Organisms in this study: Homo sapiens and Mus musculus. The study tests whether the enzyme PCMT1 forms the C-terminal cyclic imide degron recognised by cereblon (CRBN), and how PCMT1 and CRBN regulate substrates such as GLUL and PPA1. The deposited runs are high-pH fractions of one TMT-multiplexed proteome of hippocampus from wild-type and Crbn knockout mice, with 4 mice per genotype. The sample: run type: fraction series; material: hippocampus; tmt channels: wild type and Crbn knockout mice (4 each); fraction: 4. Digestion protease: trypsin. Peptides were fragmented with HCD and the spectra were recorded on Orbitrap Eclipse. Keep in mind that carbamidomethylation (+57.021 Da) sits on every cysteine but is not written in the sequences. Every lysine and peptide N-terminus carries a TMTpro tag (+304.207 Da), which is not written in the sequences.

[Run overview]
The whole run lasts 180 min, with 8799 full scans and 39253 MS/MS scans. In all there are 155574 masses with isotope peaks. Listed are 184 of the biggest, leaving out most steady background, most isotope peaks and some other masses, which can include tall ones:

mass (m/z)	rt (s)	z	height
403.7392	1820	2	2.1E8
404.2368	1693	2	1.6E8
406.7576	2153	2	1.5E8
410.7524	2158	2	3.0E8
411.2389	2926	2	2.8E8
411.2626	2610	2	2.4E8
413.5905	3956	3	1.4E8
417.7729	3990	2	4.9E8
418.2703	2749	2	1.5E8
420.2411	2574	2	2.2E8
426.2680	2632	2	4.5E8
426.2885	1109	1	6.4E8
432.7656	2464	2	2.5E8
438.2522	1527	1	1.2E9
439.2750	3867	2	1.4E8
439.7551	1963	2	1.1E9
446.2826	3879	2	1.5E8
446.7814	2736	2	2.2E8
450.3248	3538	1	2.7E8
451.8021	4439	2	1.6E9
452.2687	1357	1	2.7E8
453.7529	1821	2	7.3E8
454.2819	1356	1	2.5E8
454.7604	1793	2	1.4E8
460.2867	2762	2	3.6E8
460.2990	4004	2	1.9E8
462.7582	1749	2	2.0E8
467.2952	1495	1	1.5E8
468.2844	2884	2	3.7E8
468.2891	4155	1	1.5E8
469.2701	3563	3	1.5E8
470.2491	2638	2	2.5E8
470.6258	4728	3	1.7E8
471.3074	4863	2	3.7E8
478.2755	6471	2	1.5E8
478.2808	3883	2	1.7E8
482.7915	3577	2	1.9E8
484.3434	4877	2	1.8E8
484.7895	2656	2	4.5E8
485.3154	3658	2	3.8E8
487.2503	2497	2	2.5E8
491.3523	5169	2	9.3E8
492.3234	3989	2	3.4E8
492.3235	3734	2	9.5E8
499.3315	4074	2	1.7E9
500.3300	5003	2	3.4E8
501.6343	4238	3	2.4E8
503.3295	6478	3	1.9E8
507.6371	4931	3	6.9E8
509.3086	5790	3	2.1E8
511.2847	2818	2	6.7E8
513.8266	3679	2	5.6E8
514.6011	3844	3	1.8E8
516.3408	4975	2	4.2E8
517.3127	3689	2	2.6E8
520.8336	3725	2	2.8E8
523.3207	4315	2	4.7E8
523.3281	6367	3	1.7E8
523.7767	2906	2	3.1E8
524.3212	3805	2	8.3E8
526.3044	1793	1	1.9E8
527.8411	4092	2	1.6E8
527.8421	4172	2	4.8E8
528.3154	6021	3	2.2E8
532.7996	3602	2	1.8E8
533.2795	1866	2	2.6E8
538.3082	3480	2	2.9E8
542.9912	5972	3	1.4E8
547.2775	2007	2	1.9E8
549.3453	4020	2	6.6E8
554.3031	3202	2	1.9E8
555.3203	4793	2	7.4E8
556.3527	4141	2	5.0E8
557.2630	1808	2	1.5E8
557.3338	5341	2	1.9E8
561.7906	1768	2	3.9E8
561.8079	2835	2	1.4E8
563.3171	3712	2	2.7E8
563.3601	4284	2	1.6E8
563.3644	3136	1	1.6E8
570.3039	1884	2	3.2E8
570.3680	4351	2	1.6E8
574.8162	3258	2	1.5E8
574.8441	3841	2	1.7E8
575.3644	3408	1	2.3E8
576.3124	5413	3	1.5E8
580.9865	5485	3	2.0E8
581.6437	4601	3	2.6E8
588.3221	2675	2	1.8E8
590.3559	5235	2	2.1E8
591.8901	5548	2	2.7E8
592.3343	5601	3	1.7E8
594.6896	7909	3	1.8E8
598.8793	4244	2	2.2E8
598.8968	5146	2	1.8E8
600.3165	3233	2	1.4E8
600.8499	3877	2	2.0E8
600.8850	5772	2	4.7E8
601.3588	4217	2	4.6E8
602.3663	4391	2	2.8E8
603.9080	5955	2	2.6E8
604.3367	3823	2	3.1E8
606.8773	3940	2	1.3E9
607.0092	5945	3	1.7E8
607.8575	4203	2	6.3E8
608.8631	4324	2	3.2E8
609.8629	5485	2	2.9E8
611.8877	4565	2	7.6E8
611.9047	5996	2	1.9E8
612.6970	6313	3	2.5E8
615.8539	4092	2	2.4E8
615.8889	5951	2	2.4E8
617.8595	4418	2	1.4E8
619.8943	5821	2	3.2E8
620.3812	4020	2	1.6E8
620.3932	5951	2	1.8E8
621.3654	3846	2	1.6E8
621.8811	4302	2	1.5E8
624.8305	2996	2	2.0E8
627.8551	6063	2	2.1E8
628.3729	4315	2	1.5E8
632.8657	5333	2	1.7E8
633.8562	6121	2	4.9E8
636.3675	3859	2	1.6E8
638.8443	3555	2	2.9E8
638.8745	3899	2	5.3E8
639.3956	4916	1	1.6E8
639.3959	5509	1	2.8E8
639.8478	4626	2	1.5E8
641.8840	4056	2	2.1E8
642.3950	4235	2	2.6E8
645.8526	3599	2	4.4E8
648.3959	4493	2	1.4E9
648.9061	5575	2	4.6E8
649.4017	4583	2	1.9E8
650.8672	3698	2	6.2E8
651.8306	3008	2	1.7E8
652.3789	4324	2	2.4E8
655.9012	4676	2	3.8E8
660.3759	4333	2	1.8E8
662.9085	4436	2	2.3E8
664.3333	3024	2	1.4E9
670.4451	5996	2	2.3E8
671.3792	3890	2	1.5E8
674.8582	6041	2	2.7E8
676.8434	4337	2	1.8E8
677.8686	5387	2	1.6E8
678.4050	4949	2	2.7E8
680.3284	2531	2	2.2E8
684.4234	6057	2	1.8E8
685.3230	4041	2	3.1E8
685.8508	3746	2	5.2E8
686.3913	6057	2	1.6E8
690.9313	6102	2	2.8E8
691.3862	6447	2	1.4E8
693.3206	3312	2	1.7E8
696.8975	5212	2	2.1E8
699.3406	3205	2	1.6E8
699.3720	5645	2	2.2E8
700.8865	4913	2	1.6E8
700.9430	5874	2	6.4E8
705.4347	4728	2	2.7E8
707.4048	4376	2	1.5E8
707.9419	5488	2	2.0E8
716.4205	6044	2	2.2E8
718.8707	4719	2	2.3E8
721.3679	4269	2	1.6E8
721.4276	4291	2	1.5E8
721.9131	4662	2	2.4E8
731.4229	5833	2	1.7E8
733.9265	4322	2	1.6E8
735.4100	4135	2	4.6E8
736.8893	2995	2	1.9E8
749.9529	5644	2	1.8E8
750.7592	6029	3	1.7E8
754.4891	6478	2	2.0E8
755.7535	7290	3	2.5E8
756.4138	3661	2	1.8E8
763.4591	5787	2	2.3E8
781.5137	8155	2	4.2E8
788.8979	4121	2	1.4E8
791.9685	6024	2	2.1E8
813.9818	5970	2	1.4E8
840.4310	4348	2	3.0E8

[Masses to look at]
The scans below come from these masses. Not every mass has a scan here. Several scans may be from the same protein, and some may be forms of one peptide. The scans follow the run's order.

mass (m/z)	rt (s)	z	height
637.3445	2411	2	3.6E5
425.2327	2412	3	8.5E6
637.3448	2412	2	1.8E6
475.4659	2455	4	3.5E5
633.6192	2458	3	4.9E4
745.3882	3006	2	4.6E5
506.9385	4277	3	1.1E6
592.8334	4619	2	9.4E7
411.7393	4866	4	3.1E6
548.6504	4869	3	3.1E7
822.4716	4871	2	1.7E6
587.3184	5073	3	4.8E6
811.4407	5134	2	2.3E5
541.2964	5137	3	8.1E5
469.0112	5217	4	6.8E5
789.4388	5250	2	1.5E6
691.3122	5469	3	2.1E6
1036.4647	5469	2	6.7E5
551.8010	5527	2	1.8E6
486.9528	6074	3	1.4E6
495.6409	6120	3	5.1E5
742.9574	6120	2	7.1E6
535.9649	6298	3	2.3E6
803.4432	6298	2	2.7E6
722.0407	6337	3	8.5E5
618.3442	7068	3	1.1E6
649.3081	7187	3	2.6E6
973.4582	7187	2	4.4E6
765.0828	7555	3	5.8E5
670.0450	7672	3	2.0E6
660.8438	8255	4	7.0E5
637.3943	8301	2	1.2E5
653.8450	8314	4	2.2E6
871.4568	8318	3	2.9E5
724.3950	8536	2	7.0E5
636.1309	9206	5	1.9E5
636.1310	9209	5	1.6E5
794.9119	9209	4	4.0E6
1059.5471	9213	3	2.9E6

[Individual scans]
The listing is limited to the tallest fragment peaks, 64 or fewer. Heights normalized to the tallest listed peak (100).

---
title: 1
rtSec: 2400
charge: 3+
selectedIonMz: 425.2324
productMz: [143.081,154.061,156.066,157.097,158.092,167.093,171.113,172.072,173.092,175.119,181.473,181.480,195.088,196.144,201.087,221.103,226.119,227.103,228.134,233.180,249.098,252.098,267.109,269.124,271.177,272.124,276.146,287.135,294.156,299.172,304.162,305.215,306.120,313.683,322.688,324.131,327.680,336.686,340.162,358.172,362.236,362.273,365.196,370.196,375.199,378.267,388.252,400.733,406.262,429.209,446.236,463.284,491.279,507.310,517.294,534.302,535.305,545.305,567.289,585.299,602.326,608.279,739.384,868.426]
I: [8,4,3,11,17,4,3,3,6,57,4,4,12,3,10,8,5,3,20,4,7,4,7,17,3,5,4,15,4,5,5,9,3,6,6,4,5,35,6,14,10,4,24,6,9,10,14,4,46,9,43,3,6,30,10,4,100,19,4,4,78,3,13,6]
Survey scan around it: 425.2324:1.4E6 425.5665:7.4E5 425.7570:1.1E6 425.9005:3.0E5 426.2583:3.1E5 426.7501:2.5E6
Peak identities: 143.081: int AA, 157.097: int GV, 158.092: y1-17, 167.093: int HG-28, 171.113: int VA, 173.092: int AE-28, 175.119: y1, 195.088: int HG, 201.087: int AE, 228.134: int GVA, 249.098: int EH-18, 267.109: int EH, 272.124: int AAE, 287.135: y2-17, 294.156: int HGV, 299.172: int GVAA, 304.162: y2, 305.215: cleaved tag, 306.120: int EHG-18, 324.131: int EHG, 327.680: b3-18(2+), 336.686: b3(2+), 358.172: y3-17, 365.196: b4(2+), 370.196: y7(2+), 375.199: y3, 378.267: a1, 406.262: b1, 429.209: y4-17, 446.236: y4, 507.310: a2, 517.294: b2-18, 535.305: b2, 545.305: y5, 585.299: y6-17, 602.326: y6, 739.384: y7, 868.426: y8
Proposed peptides:
1) TEHGVAAER | 99%
Source protein: Acyl-coenzyme A thioesterase 11 (Acot11, Q8VHQ9)

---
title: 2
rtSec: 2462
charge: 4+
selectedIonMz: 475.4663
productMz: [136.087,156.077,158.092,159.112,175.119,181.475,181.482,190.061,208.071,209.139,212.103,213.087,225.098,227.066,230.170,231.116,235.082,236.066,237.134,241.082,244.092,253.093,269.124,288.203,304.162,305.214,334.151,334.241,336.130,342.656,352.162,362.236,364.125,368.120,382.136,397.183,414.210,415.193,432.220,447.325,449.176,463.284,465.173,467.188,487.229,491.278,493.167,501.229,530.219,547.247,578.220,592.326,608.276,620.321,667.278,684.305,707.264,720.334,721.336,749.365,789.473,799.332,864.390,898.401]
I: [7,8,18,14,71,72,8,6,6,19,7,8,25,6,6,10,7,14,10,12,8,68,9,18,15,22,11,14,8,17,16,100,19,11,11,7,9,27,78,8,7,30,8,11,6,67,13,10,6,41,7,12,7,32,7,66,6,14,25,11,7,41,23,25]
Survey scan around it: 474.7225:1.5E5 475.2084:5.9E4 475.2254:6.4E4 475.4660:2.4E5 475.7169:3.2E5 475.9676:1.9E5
Peak identities: 158.092: y1-17, 175.119: y1, 209.139: int HV-28, 225.098: int DH-28, 237.134: int HV, 244.092: int DQ, 253.093: int DH, 304.162: y2, 305.214: cleaved tag, 334.241: a1, 342.656: y5(2+), 352.162: int DHV, 362.236: b1, 364.125: int EDH-18, 368.120: int DHD, 382.136: int EDH, 414.210: y3-18, 415.193: y3-17, 432.220: y3, 463.284: a2, 467.188: int DHVD, 491.278: b2, 501.229: b6(2+), 530.219: y4-17, 547.247: y4, 592.326: a3, 608.276: b8(2+), 620.321: b3, 667.278: y5-17, 684.305: y5, 749.365: b4, 799.332: y6, 864.390: b5, 898.401: y7
Proposed peptides:
1) GEEEDHVDHDQER | 99%
Source protein: AP-3 complex subunit delta-1 (Ap3d1, O54774)

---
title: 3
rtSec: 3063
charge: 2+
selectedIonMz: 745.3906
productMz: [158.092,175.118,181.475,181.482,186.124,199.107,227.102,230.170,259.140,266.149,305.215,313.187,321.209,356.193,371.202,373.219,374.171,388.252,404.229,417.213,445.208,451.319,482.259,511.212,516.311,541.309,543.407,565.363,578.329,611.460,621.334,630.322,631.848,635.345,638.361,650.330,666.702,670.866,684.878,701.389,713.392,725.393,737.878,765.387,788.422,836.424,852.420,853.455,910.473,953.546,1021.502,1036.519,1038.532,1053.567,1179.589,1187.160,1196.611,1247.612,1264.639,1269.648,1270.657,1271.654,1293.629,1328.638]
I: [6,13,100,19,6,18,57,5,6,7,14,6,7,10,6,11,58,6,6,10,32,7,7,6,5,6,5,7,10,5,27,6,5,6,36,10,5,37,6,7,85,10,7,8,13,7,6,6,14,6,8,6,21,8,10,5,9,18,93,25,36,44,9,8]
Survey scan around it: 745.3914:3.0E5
Peak identities: 158.092: y1-17, 175.118: y1, 259.140: y2-17, 305.215: cleaved tag, 356.193: y3-17, 373.219: y3, 516.311: b2-64, 541.309: y5, 621.334: y6-17, 638.361: y6, 701.389: b4-64, 713.392: prec-64(2+), 725.393: y7, 765.387: b4, 788.422: b5-64, 836.424: y8-17, 852.420: b5, 853.455: y8, 910.473: y9, 1021.502: y10-17, 1038.532: y10, 1053.567: b8-64, 1196.611: b9-18
Proposed peptides:
1) M(ox)QGQSPPAPTR | 99%
Source protein: Cytoskeleton-associated protein 5 (Ckap5, A2AGT5)

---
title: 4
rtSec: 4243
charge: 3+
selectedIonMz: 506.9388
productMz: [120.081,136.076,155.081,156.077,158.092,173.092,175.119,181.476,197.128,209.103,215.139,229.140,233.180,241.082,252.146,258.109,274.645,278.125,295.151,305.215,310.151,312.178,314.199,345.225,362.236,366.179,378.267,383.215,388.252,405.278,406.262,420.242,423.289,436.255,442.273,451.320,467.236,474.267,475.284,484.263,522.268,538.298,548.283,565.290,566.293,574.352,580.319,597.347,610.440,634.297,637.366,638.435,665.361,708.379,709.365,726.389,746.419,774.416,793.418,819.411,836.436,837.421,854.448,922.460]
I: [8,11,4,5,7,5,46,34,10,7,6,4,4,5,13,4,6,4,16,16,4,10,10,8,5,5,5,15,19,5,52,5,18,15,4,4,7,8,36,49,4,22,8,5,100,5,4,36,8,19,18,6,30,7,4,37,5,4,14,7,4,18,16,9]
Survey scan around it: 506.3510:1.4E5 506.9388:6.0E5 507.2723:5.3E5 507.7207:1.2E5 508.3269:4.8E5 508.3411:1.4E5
Peak identities: 155.081: int TA-18, 158.092: y1-17, 173.092: int TA, 175.119: y1, 197.128: int IT-18, 209.103: int AH, 215.139: int IT, 258.109: int QE, 295.151: y2-17, 305.215: cleaved tag, 310.151: int TAH, 312.178: y2, 378.267: a1, 383.215: y3, 406.262: b1, 467.236: y4-17, 484.263: y4, 538.298: a2, 548.283: b2-18, 566.293: b2, 580.319: y5-17, 597.347: y5, 637.366: a3, 665.361: b3, 708.379: y6-18, 709.365: y6-17, 726.389: y6, 793.418: b4, 836.436: y7-18, 837.421: y7-17, 854.448: y7, 922.460: b5
Proposed peptides:
1) TCVQEITAHR | 99%
Source protein: Striatin-3 (Strn3, Q9ERG2) (or a close relative)

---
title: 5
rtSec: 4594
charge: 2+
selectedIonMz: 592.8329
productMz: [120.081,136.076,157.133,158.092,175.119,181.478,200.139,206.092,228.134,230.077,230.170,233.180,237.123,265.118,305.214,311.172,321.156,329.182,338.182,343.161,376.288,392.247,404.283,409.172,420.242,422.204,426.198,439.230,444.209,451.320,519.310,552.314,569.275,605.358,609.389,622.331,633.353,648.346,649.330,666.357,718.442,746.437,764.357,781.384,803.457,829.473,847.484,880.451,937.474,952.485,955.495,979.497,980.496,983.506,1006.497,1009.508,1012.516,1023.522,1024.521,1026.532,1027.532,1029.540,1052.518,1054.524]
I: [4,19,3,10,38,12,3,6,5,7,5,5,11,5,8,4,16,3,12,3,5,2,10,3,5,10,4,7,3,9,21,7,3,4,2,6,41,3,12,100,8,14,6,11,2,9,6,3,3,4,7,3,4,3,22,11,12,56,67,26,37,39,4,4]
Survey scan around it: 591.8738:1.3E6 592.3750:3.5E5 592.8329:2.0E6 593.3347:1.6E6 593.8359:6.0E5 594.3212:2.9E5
Peak identities: 136.076: Y immonium, 158.092: y1-17, 175.119: y1, 200.139: int NL-28, 228.134: int NL, 230.077: int DN, 237.123: int TY-28, 265.118: int TY, 305.214: cleaved tag, 311.172: int NLT-18, 321.156: y2-17, 329.182: int NLT, 338.182: y2, 343.161: int DNL, 376.288: a1, 404.283: b1, 422.204: y3-17, 439.230: y3, 444.209: int DNLT, 519.310: b2, 552.314: y4, 605.358: a3, 633.353: b3, 648.346: y5-18, 649.330: y5-17, 666.357: y5, 718.442: a4, 746.437: b4, 764.357: y6-17, 781.384: y6, 829.473: b5-18, 847.484: b5
Proposed peptides:
1) VDNLTYR | 99%
Source protein: Serine/arginine-rich splicing factor 2 (Srsf2, Q62093) (or a close relative)

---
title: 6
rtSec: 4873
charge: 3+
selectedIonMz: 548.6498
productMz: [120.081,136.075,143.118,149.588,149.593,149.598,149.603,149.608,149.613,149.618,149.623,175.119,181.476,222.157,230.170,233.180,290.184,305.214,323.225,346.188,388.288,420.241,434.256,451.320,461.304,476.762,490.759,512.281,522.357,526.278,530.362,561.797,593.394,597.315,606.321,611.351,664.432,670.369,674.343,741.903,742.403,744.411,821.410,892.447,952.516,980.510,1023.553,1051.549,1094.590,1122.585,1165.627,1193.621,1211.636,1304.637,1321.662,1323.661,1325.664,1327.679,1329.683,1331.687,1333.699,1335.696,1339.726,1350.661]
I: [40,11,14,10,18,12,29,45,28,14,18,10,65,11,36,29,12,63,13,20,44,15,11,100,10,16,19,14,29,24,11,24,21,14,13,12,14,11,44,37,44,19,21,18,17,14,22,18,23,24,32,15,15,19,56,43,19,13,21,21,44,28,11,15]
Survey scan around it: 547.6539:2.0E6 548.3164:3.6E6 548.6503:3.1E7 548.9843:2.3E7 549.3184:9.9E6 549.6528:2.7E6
Peak identities: 120.081: F immonium, 305.214: cleaved tag, 346.188: b3(2+), 420.241: b1, 451.320: y1, 490.759: b6(2+), 522.357: y2, 526.278: b7(2+), 561.797: b8(2+), 593.394: y3, 597.315: b9(2+), 664.432: y4, 674.343: b3-17, 821.410: b4-17, 892.447: b5-17, 952.516: a6, 980.510: b6, 1023.553: a7, 1051.549: b7, 1094.590: a8, 1122.585: b8, 1165.627: a9, 1193.621: b9
Proposed peptides:
1) DRDFAAAAAK | 99%
Source protein: Band 4.1-like protein 3 (Epb41l3, Q9WV92)

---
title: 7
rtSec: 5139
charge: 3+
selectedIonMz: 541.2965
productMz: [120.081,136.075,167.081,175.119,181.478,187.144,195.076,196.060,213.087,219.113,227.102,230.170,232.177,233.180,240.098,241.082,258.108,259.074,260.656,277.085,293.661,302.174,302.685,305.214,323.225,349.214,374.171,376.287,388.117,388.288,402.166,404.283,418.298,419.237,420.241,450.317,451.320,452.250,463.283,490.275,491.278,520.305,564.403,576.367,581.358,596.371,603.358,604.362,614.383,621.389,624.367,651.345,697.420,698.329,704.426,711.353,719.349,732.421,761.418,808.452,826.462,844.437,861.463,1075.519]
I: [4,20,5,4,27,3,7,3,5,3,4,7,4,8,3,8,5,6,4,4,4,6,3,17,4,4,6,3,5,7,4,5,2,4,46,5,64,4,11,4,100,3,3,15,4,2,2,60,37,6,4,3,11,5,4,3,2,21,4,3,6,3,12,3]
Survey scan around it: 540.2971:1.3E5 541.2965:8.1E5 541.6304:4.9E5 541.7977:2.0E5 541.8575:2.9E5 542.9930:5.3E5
Peak identities: 136.075: Y immonium, 240.098: int QE-18, 258.108: int QE, 259.074: int EM(ox)-18, 277.085: int EM(ox), 305.214: cleaved tag, 420.241: b1, 451.320: y1, 463.283: a2, 491.278: b2, 576.367: a3, 596.371: y2-18, 604.362: b3, 614.383: y2, 697.420: y3-64, 704.426: a4, 732.421: b4, 761.418: y3, 826.462: y4-64, 844.437: b5-17, 861.463: b5
Proposed peptides:
1) DALQEM(ox)YK | 99%
Source protein: 1-acyl-sn-glycerol-3-phosphate acyltransferase gamma (Agpat3, Q9D517)

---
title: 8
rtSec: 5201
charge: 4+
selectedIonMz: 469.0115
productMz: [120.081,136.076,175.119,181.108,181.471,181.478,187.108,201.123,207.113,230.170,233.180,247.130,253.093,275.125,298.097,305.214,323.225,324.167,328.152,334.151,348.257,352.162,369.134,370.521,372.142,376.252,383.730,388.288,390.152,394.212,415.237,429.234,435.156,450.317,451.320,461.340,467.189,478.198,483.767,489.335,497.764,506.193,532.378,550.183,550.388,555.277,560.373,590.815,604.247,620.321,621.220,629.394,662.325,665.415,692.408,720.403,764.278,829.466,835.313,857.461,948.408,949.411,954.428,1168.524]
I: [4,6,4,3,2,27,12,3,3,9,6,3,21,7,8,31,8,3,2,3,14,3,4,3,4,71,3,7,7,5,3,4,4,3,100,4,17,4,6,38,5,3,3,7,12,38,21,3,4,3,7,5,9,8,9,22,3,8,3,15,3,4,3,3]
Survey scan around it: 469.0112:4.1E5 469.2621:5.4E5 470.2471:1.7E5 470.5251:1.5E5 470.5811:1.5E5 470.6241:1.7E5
Peak identities: 247.130: int HH-28, 253.093: int HD, 275.125: int HH, 298.097: int CH, 305.214: cleaved tag, 348.257: a1, 352.162: int HDV, 369.134: int ACH, 370.521: b7(3+), 376.252: b1, 390.152: int HHD, 429.234: b5(2+), 435.156: int CHH, 451.320: y1, 461.340: a2, 467.189: int HDVD, 489.335: b2, 497.764: b6(2+), 506.193: int ACHH, 532.378: a3, 550.183: int CHHD, 550.388: y2, 555.277: b7(2+), 560.373: b3, 662.325: b9(2+), 665.415: y3, 692.408: a4, 720.403: b4, 829.466: a5, 857.461: b5
Proposed peptides:
1) ALACHHDVDVK | 99%
Source protein: Armadillo repeat-containing protein 10 (Armc10, Q9D0L7)

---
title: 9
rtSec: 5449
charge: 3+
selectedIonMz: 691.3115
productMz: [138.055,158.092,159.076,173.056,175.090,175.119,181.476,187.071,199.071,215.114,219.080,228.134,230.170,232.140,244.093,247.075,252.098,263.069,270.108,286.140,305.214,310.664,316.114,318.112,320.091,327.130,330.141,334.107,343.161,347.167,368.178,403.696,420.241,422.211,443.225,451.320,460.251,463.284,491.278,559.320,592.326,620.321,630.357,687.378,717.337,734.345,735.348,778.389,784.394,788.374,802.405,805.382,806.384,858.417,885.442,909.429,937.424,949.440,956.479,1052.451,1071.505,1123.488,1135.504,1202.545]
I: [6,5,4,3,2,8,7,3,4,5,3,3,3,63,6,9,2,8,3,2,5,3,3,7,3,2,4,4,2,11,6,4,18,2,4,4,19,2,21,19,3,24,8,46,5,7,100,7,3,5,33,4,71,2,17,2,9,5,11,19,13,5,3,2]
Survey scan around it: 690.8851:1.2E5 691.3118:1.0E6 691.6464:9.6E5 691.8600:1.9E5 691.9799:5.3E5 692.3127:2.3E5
Peak identities: 158.092: y1-17, 159.076: int DA-28, 173.056: int DG, 175.119: y1, 187.071: int DA, 215.114: y2-17, 219.080: int AM(ox), 228.134: int GAV, 232.140: y2, 244.093: int DGA, 247.075: int MD, 263.069: int M(ox)D, 286.140: int LDG, 305.214: cleaved tag, 316.114: int AED, 318.112: int DAM, 320.091: int M(ox)DG, 330.141: y3-17, 334.107: int DAM(ox), 343.161: int DGAV, 347.167: y3, 420.241: b1, 443.225: y4-17, 460.251: y4, 463.284: a2, 491.278: b2, 559.320: y5, 592.326: a3, 620.321: b3, 630.357: y6, 687.378: y7, 717.337: b4-18, 735.348: b4, 778.389: a5, 784.394: y8-18, 788.374: b5-18, 802.405: y8, 806.384: b5, 885.442: y9-64, 909.429: a6, 937.424: b6, 949.440: y9, 956.479: y10-64, 1052.451: b7, 1071.505: y11-64, 1123.488: b8, 1135.504: y11, 1202.545: y12-64
Proposed peptides:
1) DAEDAMDAM(ox)DGAVLDGR | 99%
Source protein: Serine/arginine-rich splicing factor 2 (Srsf2, Q62093)

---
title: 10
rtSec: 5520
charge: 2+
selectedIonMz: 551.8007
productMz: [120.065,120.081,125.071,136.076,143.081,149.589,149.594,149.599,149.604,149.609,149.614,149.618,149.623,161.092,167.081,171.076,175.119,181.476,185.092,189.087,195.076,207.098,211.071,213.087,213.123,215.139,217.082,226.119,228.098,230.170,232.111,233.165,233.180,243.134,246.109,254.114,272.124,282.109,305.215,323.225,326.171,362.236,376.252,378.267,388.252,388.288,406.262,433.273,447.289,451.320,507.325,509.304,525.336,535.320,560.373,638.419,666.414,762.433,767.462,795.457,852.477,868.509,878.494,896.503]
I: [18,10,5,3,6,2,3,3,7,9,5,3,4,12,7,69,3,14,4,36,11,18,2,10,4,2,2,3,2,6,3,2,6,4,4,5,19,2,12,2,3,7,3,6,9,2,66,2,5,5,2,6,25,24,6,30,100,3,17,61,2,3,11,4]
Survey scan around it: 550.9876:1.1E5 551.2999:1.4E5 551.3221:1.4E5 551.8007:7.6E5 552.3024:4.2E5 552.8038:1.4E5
Peak identities: 120.065: y1, 120.081: F immonium, 189.087: y2-18, 207.098: y2, 215.139: int LE-28, 243.134: int LE, 305.215: cleaved tag, 378.267: a1, 406.262: b1, 525.336: a2, 535.320: b2-18, 638.419: a3, 666.414: b3, 767.462: a4, 795.457: b4, 868.509: a5, 878.494: b5-18, 896.503: b5
Proposed peptides:
1) TFLETST | 95%
Source protein: Band 4.1-like protein 3 (Epb41l3, Q9WV92)

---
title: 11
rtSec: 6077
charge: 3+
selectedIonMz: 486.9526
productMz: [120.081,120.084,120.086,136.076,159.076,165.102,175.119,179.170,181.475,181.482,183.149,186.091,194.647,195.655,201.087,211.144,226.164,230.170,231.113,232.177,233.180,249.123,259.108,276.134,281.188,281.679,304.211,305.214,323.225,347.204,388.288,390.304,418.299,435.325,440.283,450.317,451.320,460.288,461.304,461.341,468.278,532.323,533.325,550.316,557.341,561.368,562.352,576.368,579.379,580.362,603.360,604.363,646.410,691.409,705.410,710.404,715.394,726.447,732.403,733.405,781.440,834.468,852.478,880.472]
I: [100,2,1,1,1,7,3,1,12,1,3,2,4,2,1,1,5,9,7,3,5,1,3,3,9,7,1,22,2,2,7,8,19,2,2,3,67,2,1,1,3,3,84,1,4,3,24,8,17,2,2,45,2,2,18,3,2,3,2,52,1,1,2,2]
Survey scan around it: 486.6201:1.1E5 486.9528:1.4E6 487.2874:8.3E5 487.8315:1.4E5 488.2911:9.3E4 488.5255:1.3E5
Peak identities: 120.081: F immonium, 201.087: int AE, 226.164: y1(2+), 276.134: int FQ, 281.679: y2-17(2+), 305.214: cleaved tag, 390.304: a1, 418.299: b1, 451.320: y1, 533.325: b2, 561.368: y2-18, 562.352: y2-17, 576.368: a3, 579.379: y2, 604.363: b3, 705.410: a4, 715.394: b4-18, 726.447: y3, 733.405: b4, 852.478: a5, 880.472: b5
Proposed peptides:
1) IDAEFQK | 80%
2) LDAEFQK | 15%
Source protein: Cytoskeleton-associated protein 5 (Ckap5, A2AGT5) (or a close relative)

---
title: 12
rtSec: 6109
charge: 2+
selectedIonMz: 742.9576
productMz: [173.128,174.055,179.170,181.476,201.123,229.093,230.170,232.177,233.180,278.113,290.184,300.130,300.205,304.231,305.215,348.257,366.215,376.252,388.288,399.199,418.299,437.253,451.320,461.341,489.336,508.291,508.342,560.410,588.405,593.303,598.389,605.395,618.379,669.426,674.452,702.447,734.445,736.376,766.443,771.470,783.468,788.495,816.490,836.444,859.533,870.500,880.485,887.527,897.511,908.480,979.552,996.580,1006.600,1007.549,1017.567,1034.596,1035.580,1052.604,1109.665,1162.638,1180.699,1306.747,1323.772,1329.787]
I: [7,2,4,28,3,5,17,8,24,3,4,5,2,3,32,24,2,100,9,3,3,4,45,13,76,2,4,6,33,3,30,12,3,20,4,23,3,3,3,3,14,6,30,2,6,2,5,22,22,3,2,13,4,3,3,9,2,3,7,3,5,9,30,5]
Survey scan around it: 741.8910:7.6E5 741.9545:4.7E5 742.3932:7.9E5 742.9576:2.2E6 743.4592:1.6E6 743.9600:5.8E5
Peak identities: 229.093: int NN, 300.130: int NNA, 305.215: cleaved tag, 348.257: a1, 376.252: b1, 399.199: int VNNA, 451.320: y1, 461.341: a2, 489.336: b2, 560.410: a3, 588.405: b3, 598.389: y2, 669.426: y3, 674.452: a4, 702.447: b4, 734.445: prec-17(2+), 766.443: y4-17, 783.468: y4, 788.495: a5, 816.490: b5, 859.533: a6, 870.500: b6-17, 880.485: y5-17, 887.527: b6, 897.511: y5, 979.552: y6-17, 996.580: y6, 1006.600: a7, 1017.567: b7-17, 1034.596: b7, 1109.665: y7
Proposed peptides:
1) AIVNNAFK | 99%
Source protein: Acyl-coenzyme A thioesterase 11 (Acot11, Q8VHQ9)

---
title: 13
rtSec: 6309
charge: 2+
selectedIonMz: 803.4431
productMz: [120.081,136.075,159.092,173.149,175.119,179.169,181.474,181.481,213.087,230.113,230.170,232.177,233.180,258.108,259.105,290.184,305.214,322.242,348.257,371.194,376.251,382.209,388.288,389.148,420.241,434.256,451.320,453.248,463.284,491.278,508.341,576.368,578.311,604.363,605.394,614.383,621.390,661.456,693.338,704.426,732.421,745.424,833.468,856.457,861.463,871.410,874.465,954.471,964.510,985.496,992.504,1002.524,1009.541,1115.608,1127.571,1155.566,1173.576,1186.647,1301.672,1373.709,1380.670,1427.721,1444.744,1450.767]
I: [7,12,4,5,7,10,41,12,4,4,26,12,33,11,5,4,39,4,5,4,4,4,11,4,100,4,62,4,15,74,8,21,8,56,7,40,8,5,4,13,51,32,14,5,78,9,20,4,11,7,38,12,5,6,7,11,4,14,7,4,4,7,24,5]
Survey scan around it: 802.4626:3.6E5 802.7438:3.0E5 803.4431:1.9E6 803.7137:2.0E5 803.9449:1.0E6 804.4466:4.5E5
Against scan 7, the neutral mass is about 16.00 Da lighter. Shared peaks include that scan's b1, b2, b3, b4, b5, y1 and y2. Moved by the same mass: scan 7's y3 to 745.424.
Peak identities: 136.075: Y immonium, 230.113: int QE-28, 258.108: int QE, 305.214: cleaved tag, 371.194: int LQE, 389.148: int QEM, 420.241: b1, 451.320: y1, 463.284: a2, 491.278: b2, 576.368: a3, 604.363: b3, 614.383: y2, 704.426: a4, 732.421: b4, 745.424: y3, 833.468: a5, 856.457: y4-18, 861.463: b5, 874.465: y4, 964.510: a6, 985.496: y5-17, 992.504: b6, 1002.524: y5, 1115.608: y6, 1127.571: a7, 1155.566: b7, 1186.647: y7
Proposed peptides:
1) DALQEMYK | 99%
Source protein: 1-acyl-sn-glycerol-3-phosphate acyltransferase gamma (Agpat3, Q9D517)

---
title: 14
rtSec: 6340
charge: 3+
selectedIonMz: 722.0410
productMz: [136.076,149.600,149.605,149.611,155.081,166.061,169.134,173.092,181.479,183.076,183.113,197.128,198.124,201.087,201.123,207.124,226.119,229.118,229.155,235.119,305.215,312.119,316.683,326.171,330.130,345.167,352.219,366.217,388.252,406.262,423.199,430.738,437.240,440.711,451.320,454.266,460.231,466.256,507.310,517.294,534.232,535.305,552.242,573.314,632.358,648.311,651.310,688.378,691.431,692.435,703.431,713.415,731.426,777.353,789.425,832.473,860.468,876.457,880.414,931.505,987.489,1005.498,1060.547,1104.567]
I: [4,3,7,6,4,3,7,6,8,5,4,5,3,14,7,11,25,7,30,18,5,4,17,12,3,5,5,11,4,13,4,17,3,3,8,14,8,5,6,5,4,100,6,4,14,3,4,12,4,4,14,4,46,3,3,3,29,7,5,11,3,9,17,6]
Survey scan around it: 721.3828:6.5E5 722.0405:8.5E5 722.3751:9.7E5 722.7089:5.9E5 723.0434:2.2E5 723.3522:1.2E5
Peak identities: 169.134: int PV-28, 173.092: int EA-28, 183.076: int EA-18, 197.128: int PV, 198.124: int PQ-28, 201.087: int EA, 201.123: int VE-28, 207.124: int PH-28, 226.119: int PQ, 229.118: int VE, 229.155: y2, 235.119: int PH, 305.215: cleaved tag, 312.119: int EAE-18, 326.171: int EPV, 330.130: int EAE, 406.262: b1, 423.199: int STPH, 437.240: y4-17, 454.266: y4, 460.231: int PHPQ, 507.310: a2, 517.294: b2-18, 535.305: b2, 632.358: b3, 688.378: y6, 703.431: a4, 713.415: b4-18, 731.426: b4, 789.425: y7, 832.473: a5, 860.468: b5, 876.457: y8, 931.505: b6, 987.489: y9-18, 1005.498: y9, 1060.547: b7, 1104.567: y10
Proposed peptides:
1) TEPVEAEVESTPHPQPL | 99%
Source protein: Band 4.1-like protein 3 (Epb41l3, Q9WV92)

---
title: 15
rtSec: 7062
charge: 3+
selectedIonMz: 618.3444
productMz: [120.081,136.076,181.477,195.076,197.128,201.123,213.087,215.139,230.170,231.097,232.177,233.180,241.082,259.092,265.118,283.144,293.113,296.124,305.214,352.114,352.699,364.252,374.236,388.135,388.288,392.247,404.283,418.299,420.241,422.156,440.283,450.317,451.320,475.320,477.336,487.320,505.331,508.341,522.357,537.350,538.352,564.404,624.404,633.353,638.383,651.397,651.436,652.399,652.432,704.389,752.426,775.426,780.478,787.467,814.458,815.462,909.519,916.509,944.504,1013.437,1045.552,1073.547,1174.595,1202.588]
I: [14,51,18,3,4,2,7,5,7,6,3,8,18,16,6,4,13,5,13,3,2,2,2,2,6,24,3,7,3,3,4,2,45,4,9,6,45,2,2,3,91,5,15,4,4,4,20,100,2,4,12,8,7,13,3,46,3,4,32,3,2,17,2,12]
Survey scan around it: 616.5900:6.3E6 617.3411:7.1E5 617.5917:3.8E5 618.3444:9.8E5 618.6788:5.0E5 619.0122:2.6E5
Peak identities: 120.081: F immonium, 136.076: Y immonium, 201.123: int LS, 231.097: int EE-28, 241.082: int EE-18, 259.092: int EE, 265.118: int YE-28, 293.113: int YE, 305.214: cleaved tag, 364.252: a1, 388.135: int EEE, 392.247: b1, 422.156: int YEE, 451.320: y1, 477.336: a2, 487.320: b2-18, 505.331: b2, 538.352: y2, 624.404: a3, 651.436: y3, 652.399: b3, 780.478: y4, 787.467: a4, 815.462: b4, 909.519: y5, 916.509: a5, 944.504: b5, 1045.552: a6, 1073.547: b6, 1174.595: a7, 1202.588: b7
Proposed peptides:
1) SIFYEEELSK | 50%
2) SIFYEEEISK | 50%
Source protein: Serine/threonine-protein kinase MRCK alpha (Cdc42bpa, Q3UU96)

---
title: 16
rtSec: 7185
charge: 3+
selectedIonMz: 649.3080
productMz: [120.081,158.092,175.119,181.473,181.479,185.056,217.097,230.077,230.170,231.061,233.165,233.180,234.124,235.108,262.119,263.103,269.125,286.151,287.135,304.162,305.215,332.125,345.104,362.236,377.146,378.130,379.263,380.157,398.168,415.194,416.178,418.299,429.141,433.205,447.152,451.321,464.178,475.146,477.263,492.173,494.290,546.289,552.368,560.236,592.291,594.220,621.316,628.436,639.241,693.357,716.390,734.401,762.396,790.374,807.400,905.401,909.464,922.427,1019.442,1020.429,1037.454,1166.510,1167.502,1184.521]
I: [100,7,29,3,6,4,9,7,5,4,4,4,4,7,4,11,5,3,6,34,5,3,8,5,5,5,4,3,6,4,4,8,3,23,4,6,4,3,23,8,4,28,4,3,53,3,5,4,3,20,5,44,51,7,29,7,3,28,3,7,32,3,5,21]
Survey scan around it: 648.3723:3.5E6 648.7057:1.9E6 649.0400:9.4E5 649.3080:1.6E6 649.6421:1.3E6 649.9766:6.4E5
Peak identities: 120.081: F immonium, 158.092: y1-17, 175.119: y1, 230.077: int DN, 231.061: int DD, 234.124: int NF-28, 235.108: int FD-28, 262.119: int NF, 263.103: int FD, 286.151: y2-18, 287.135: y2-17, 304.162: y2, 305.215: cleaved tag, 345.104: int DDN, 362.236: b1, 377.146: int DNF, 378.130: int FDD, 415.194: y3-18, 416.178: y3-17, 433.205: y3, 477.263: b2, 492.173: int FDDN, 546.289: y4, 592.291: b3, 693.357: y5, 734.401: a5, 762.396: b5, 790.374: y6-17, 807.400: y6, 905.401: y7-17, 909.464: b6, 922.427: y7, 1019.442: y8-18, 1020.429: y8-17, 1037.454: y8, 1166.510: y9-18, 1167.502: y9-17, 1184.521: y9
Proposed peptides:
1) GDDGIFDDNFIEER | 99%
Source protein: Sorting nexin-3 (Snx3, O70492)

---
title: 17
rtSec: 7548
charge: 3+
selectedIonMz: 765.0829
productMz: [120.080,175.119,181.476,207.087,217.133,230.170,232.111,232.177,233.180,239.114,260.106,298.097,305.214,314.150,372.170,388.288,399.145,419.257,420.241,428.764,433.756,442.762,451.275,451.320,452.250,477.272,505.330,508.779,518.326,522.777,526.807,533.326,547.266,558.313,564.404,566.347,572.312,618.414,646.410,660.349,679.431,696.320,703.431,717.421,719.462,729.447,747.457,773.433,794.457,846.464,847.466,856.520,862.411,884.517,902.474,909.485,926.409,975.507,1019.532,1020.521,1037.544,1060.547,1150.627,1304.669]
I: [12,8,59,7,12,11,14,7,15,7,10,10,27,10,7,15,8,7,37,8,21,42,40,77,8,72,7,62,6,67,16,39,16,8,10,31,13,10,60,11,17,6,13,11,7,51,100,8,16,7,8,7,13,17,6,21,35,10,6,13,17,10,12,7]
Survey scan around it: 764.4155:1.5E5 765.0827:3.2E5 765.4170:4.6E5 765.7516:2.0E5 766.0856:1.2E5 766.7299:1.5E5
Peak identities: 232.111: int CV-28, 239.114: int TH, 260.106: int CV, 298.097: int HC, 305.214: cleaved tag, 399.145: int THC, 420.241: b1, 433.756: b5-18(2+), 442.762: b5(2+), 451.320: y1, 505.330: a2, 522.777: b6(2+), 533.326: b2, 566.347: y2, 572.312: b7(2+), 618.414: a3, 646.410: b3, 679.431: y3, 719.462: a4, 729.447: b4-18, 747.457: b4, 794.457: y4, 856.520: a5, 884.517: b5, 909.485: y5, 1019.532: y6-18, 1020.521: y6-17, 1037.544: y6, 1150.627: y7
Proposed peptides:
1) DLLTHCVIQDDLDK | 99%
Source protein: Acyl-coenzyme A thioesterase 11 (Acot11, Q8VHQ9)

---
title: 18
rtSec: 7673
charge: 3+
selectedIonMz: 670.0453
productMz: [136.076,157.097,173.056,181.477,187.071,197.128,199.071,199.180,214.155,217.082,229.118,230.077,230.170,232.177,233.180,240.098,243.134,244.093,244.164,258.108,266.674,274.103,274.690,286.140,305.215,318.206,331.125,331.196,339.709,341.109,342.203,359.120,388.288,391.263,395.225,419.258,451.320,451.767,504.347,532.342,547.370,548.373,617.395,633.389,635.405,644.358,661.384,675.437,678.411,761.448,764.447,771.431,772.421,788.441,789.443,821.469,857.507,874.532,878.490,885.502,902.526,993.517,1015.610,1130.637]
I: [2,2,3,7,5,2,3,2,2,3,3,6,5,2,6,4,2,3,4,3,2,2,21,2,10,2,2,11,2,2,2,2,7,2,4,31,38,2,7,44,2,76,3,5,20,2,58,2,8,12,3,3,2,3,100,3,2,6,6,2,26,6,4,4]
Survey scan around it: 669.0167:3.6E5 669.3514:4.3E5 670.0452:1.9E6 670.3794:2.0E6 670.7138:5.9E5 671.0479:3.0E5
Peak identities: 173.056: int N(deam)G, 187.071: int GE, 199.071: int ES-18, 217.082: int ES, 229.118: int LN(deam), 230.077: int N(deam)GG, 240.098: int EQ-18, 243.134: int LE, 244.093: int GGE, 258.108: int EQ, 274.103: int GES, 274.690: y2(2+), 286.140: int LN(deam)G, 305.215: cleaved tag, 318.206: y3(2+), 331.125: int GGES, 342.203: int ILN(deam), 359.120: int N(deam)GGE, 391.263: a1, 419.258: b1, 451.320: y1, 504.347: a2, 532.342: b2, 548.373: y2, 617.395: y3-18, 633.389: a3, 635.405: y3, 644.358: b3-17, 661.384: b3, 761.448: a4, 764.447: y4, 771.431: b4-18, 772.421: b4-17, 789.443: b4, 821.469: y5, 874.532: a5, 878.490: y6, 885.502: b5-17, 902.526: b5, 993.517: y7, 1015.610: b6, 1130.637: b7
Proposed peptides:
1) NLEQILN(deam)GGESPK | 99%
Source protein: Striatin-3 (Strn3, Q9ERG2)

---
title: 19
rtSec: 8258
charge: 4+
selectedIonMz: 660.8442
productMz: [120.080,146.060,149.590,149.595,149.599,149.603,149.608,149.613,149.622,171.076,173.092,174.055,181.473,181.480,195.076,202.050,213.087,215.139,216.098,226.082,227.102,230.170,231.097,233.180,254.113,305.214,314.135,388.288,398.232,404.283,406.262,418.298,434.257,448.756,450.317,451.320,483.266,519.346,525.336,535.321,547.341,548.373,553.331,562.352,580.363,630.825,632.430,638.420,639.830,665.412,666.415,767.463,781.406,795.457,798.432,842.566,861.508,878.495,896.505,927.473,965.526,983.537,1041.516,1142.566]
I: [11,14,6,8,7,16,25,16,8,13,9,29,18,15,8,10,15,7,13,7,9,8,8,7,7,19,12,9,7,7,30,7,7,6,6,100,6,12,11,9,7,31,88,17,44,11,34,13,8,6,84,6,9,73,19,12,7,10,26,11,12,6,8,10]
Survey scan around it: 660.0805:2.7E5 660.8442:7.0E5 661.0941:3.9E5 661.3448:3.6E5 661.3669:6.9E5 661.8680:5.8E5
Against scan 10, this peptide measures about 1537.76 Da heavier. The peaks in common include scan 10's b1, b3, b4 and b5.
Peak identities: 120.080: F immonium, 173.092: int TA, 213.087: int ET-18, 215.139: int LT, 216.098: int TN, 231.097: int ET, 305.214: cleaved tag, 406.262: b1, 451.320: y1, 525.336: a2, 535.321: b2-18, 553.331: b2, 562.352: y2-18, 580.363: y2, 638.420: a3, 666.415: b3, 767.463: a4, 781.406: y3-17, 795.457: b4, 798.432: y3, 878.495: b5-18, 896.505: b5, 927.473: y4, 965.526: b6-18, 983.537: b6, 1041.516: y5, 1142.566: y6
Proposed peptides:
1) TFLETSTETALTNEW(diox)EK | 90%
Source protein: Band 4.1-like protein 3 (Epb41l3, Q9WV92)

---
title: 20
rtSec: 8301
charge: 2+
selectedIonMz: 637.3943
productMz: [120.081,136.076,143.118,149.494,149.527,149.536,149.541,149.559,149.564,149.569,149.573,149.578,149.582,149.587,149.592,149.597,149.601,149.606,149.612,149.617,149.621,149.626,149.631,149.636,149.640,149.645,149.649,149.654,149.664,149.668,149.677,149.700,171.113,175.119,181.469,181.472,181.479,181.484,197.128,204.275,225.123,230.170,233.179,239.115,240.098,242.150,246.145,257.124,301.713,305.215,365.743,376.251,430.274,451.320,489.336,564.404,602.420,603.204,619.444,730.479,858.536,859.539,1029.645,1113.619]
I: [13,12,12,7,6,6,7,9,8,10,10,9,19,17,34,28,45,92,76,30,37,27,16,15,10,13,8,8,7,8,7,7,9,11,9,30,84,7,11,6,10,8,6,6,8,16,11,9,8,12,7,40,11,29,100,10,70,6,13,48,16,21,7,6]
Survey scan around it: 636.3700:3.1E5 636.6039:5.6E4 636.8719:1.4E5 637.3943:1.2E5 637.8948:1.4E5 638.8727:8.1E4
Peak identities: none
Proposed peptides: not identified

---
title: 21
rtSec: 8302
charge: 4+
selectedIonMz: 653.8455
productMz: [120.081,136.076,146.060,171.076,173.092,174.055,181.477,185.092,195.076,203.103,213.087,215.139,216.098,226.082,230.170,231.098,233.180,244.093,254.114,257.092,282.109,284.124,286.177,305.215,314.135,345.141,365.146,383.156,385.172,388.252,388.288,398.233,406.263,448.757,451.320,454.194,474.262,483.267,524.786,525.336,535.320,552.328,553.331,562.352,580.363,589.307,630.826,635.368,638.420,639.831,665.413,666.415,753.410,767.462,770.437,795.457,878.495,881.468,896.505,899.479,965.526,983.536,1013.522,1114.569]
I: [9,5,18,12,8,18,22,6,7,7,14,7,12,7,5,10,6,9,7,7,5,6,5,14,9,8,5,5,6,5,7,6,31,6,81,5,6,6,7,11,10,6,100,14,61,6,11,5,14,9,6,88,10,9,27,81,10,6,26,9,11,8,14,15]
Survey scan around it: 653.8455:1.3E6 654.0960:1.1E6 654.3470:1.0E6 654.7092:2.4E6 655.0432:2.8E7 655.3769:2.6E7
Relative to scan 19, this peptide measures about 27.99 Da lighter. Shared peaks include scan 19's b1, b2, b3, b4, b5, b6, y1 and y2. Moved by the same mass: scan 19's y3 to 770.437, y4 to 899.479, y5 to 1013.522, y6 to 1114.569.
Peak identities: 120.081: F immonium, 173.092: int TA, 203.103: int ET-28, 213.087: int ET-18, 215.139: int LT, 216.098: int TN, 226.082: int NE-18, 231.098: int ET, 244.093: int NE, 286.177: int TAL, 305.215: cleaved tag, 345.141: int TNE, 406.263: b1, 451.320: y1, 525.336: a2, 535.320: b2-18, 553.331: b2, 562.352: y2-18, 580.363: y2, 638.420: a3, 666.415: b3, 753.410: y3-17, 767.462: a4, 770.437: y3, 795.457: b4, 878.495: b5-18, 881.468: y4-18, 896.505: b5, 899.479: y4, 965.526: b6-18, 983.536: b6, 1013.522: y5, 1114.569: y6
Proposed peptides:
1) TFLETSTETALTNEW(kyn)EK | 90%
Source protein: Band 4.1-like protein 3 (Epb41l3, Q9WV92)

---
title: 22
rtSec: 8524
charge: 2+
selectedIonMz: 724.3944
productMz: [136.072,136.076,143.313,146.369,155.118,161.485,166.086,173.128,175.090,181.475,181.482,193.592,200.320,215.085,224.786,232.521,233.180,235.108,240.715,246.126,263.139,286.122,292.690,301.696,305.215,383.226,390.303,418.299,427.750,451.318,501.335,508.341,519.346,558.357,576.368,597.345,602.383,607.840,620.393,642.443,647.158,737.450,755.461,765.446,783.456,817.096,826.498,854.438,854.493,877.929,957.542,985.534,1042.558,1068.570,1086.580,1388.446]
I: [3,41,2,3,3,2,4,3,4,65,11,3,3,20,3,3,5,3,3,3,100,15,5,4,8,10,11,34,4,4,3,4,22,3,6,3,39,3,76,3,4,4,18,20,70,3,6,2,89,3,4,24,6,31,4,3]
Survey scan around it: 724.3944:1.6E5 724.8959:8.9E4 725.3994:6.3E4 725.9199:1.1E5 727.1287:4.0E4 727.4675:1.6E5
Peak identities: 136.076: Y immonium, 166.086: y1, 235.108: int YA, 263.139: y2, 305.215: cleaved tag, 390.303: a1, 418.299: b1, 501.335: b2-18, 519.346: b2, 602.383: b3-18, 620.393: b3, 755.461: a4, 765.446: b4-18, 783.456: b4, 826.498: a5, 854.493: b5, 957.542: a6, 985.534: b6, 1068.570: b7-18, 1086.580: b7
Proposed peptides:
1) LTTYAMTVPF | 99%
Source protein: Trifunctional enzyme subunit alpha, mitochondrial (Hadha, Q8BMS1)

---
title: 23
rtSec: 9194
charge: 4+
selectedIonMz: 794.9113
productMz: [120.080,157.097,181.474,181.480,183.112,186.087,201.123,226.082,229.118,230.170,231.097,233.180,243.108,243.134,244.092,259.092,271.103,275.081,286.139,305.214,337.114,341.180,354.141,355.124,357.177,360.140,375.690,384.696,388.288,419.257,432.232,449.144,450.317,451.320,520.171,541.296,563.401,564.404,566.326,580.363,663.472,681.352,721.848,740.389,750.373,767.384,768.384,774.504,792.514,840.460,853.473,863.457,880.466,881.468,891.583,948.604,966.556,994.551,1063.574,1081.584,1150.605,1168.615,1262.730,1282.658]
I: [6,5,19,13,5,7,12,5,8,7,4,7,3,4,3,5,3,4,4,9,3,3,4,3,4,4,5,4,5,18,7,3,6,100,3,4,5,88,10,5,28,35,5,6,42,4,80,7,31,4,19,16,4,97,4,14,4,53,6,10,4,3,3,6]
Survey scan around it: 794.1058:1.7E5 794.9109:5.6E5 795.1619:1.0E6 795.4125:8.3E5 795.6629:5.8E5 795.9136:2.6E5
Peak identities: 120.080: F immonium, 157.097: int GV, 183.112: int SL-18, 186.087: int NA, 201.123: int SL, 226.082: int EN-18, 229.118: int VE, 231.097: int TE, 243.108: int NAG, 243.134: int EL, 244.092: int EN, 259.092: int EE, 275.081: int NC, 286.139: int GVE, 305.214: cleaved tag, 357.177: int LEN, 360.140: int TEE, 419.257: b1, 449.144: int SSNC, 451.320: y1, 520.171: int CTEE, 564.404: y2, 566.326: b2, 663.472: y3, 681.352: b3, 740.389: a4, 750.373: b4-18, 768.384: b4, 774.504: y4-18, 792.514: y4, 853.473: a5, 863.457: b5-18, 881.468: b5, 891.583: y5, 948.604: y6, 966.556: a6, 994.551: b6, 1063.574: b7-18, 1081.584: b7, 1150.605: b8-18, 1168.615: b8, 1262.730: y9, 1282.658: b9
Proposed peptides:
1) NFDSLISSNCTEELENAGVEVLK | 99%
Source protein: Glutathione reductase, mitochondrial (Gsr, P47791)

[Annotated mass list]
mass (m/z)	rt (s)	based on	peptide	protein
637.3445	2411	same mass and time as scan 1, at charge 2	TEHGVAAER	Acot11
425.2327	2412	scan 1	TEHGVAAER	Acot11
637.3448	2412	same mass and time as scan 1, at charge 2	TEHGVAAER	Acot11
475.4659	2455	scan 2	GEEEDHVDHDQER	Ap3d1
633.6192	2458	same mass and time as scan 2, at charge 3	GEEEDHVDHDQER	Ap3d1
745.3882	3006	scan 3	M(ox)QGQSPPAPTR	Ckap5
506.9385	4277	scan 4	TCVQEITAHR	Strn3 (or a close relative)
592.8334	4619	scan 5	VDNLTYR	Srsf2 (or a close relative)
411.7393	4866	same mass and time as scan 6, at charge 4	DRDFAAAAAK	Epb41l3
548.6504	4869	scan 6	DRDFAAAAAK	Epb41l3
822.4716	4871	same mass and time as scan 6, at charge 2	DRDFAAAAAK	Epb41l3
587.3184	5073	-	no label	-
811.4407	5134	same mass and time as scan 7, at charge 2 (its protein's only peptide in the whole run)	DALQEM(ox)YK	Agpat3 (rests on one peptide)
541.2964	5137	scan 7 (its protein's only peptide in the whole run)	DALQEM(ox)YK	Agpat3 (rests on one peptide)
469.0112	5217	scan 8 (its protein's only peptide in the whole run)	ALACHHDVDVK	Armc10 (rests on one peptide)
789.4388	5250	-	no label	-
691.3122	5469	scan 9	DAEDAMDAM(ox)DGAVLDGR	Srsf2
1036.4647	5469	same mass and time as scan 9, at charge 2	DAEDAMDAM(ox)DGAVLDGR	Srsf2
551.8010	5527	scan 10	TFLETST	Epb41l3
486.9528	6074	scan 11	IDAEFQK (I or L uncertain)	Ckap5 (or a close relative)
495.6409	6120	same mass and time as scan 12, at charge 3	AIVNNAFK	Acot11
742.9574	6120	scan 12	AIVNNAFK	Acot11
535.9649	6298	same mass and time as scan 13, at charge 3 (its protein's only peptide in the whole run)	DALQEMYK	Agpat3 (rests on one peptide)
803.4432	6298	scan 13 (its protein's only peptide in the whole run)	DALQEMYK	Agpat3 (rests on one peptide)
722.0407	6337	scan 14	TEPVEAEVESTPHPQPL	Epb41l3
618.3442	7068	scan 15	SIFYEEELSK (I or L uncertain)	Cdc42bpa
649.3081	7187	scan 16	GDDGIFDDNFIEER	Snx3
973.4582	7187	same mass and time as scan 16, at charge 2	GDDGIFDDNFIEER	Snx3
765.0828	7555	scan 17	DLLTHCVIQDDLDK	Acot11
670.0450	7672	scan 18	NLEQILN(deam)GGESPK	Strn3
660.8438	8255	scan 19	TFLETSTETALTNEW(diox)EK	Epb41l3
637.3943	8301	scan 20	no label	-
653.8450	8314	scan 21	TFLETSTETALTNEW(kyn)EK	Epb41l3
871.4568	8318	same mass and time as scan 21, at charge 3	TFLETSTETALTNEW(kyn)EK	Epb41l3
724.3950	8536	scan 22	LTTYAMTVPF	Hadha
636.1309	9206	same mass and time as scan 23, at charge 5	NFDSLISSNCTEELENAGVEVLK	Gsr
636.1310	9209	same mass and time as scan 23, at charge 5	NFDSLISSNCTEELENAGVEVLK	Gsr
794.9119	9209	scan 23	NFDSLISSNCTEELENAGVEVLK	Gsr
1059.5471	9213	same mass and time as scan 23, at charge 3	NFDSLISSNCTEELENAGVEVLK	Gsr

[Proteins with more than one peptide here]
- Scans 1, 12 and 17: 3 peptides of Acyl-coenzyme A thioesterase 11 (Acot11, Q8VHQ9). These scans cover residues 174-182, 195-208 and 287-294 of its 594 residues.
- Scans 3 and 11: 2 peptides of Cytoskeleton-associated protein 5 (Ckap5, A2AGT5). These scans cover residues 805-822 of its 2032 residues. 1 of the peptides could also come from a close relative.
- Scans 4 and 18: 2 peptides of Striatin-3 (Strn3, Q9ERG2). These scans cover residues 219-231 and 755-764 of its 796 residues. 1 of the peptides could also come from a close relative.
- Scans 5 and 9: 2 peptides of Serine/arginine-rich splicing factor 2 (Srsf2, Q62093). These scans cover residues 18-24 and 67-83 of its 221 residues. 1 of the peptides could also come from a close relative.
- Scans 6, 10, 14, 19 and 21: 4 peptides of Band 4.1-like protein 3 (Epb41l3, Q9WV92). These scans cover residues 74-83, 580-596 and 669-685 of its 929 residues.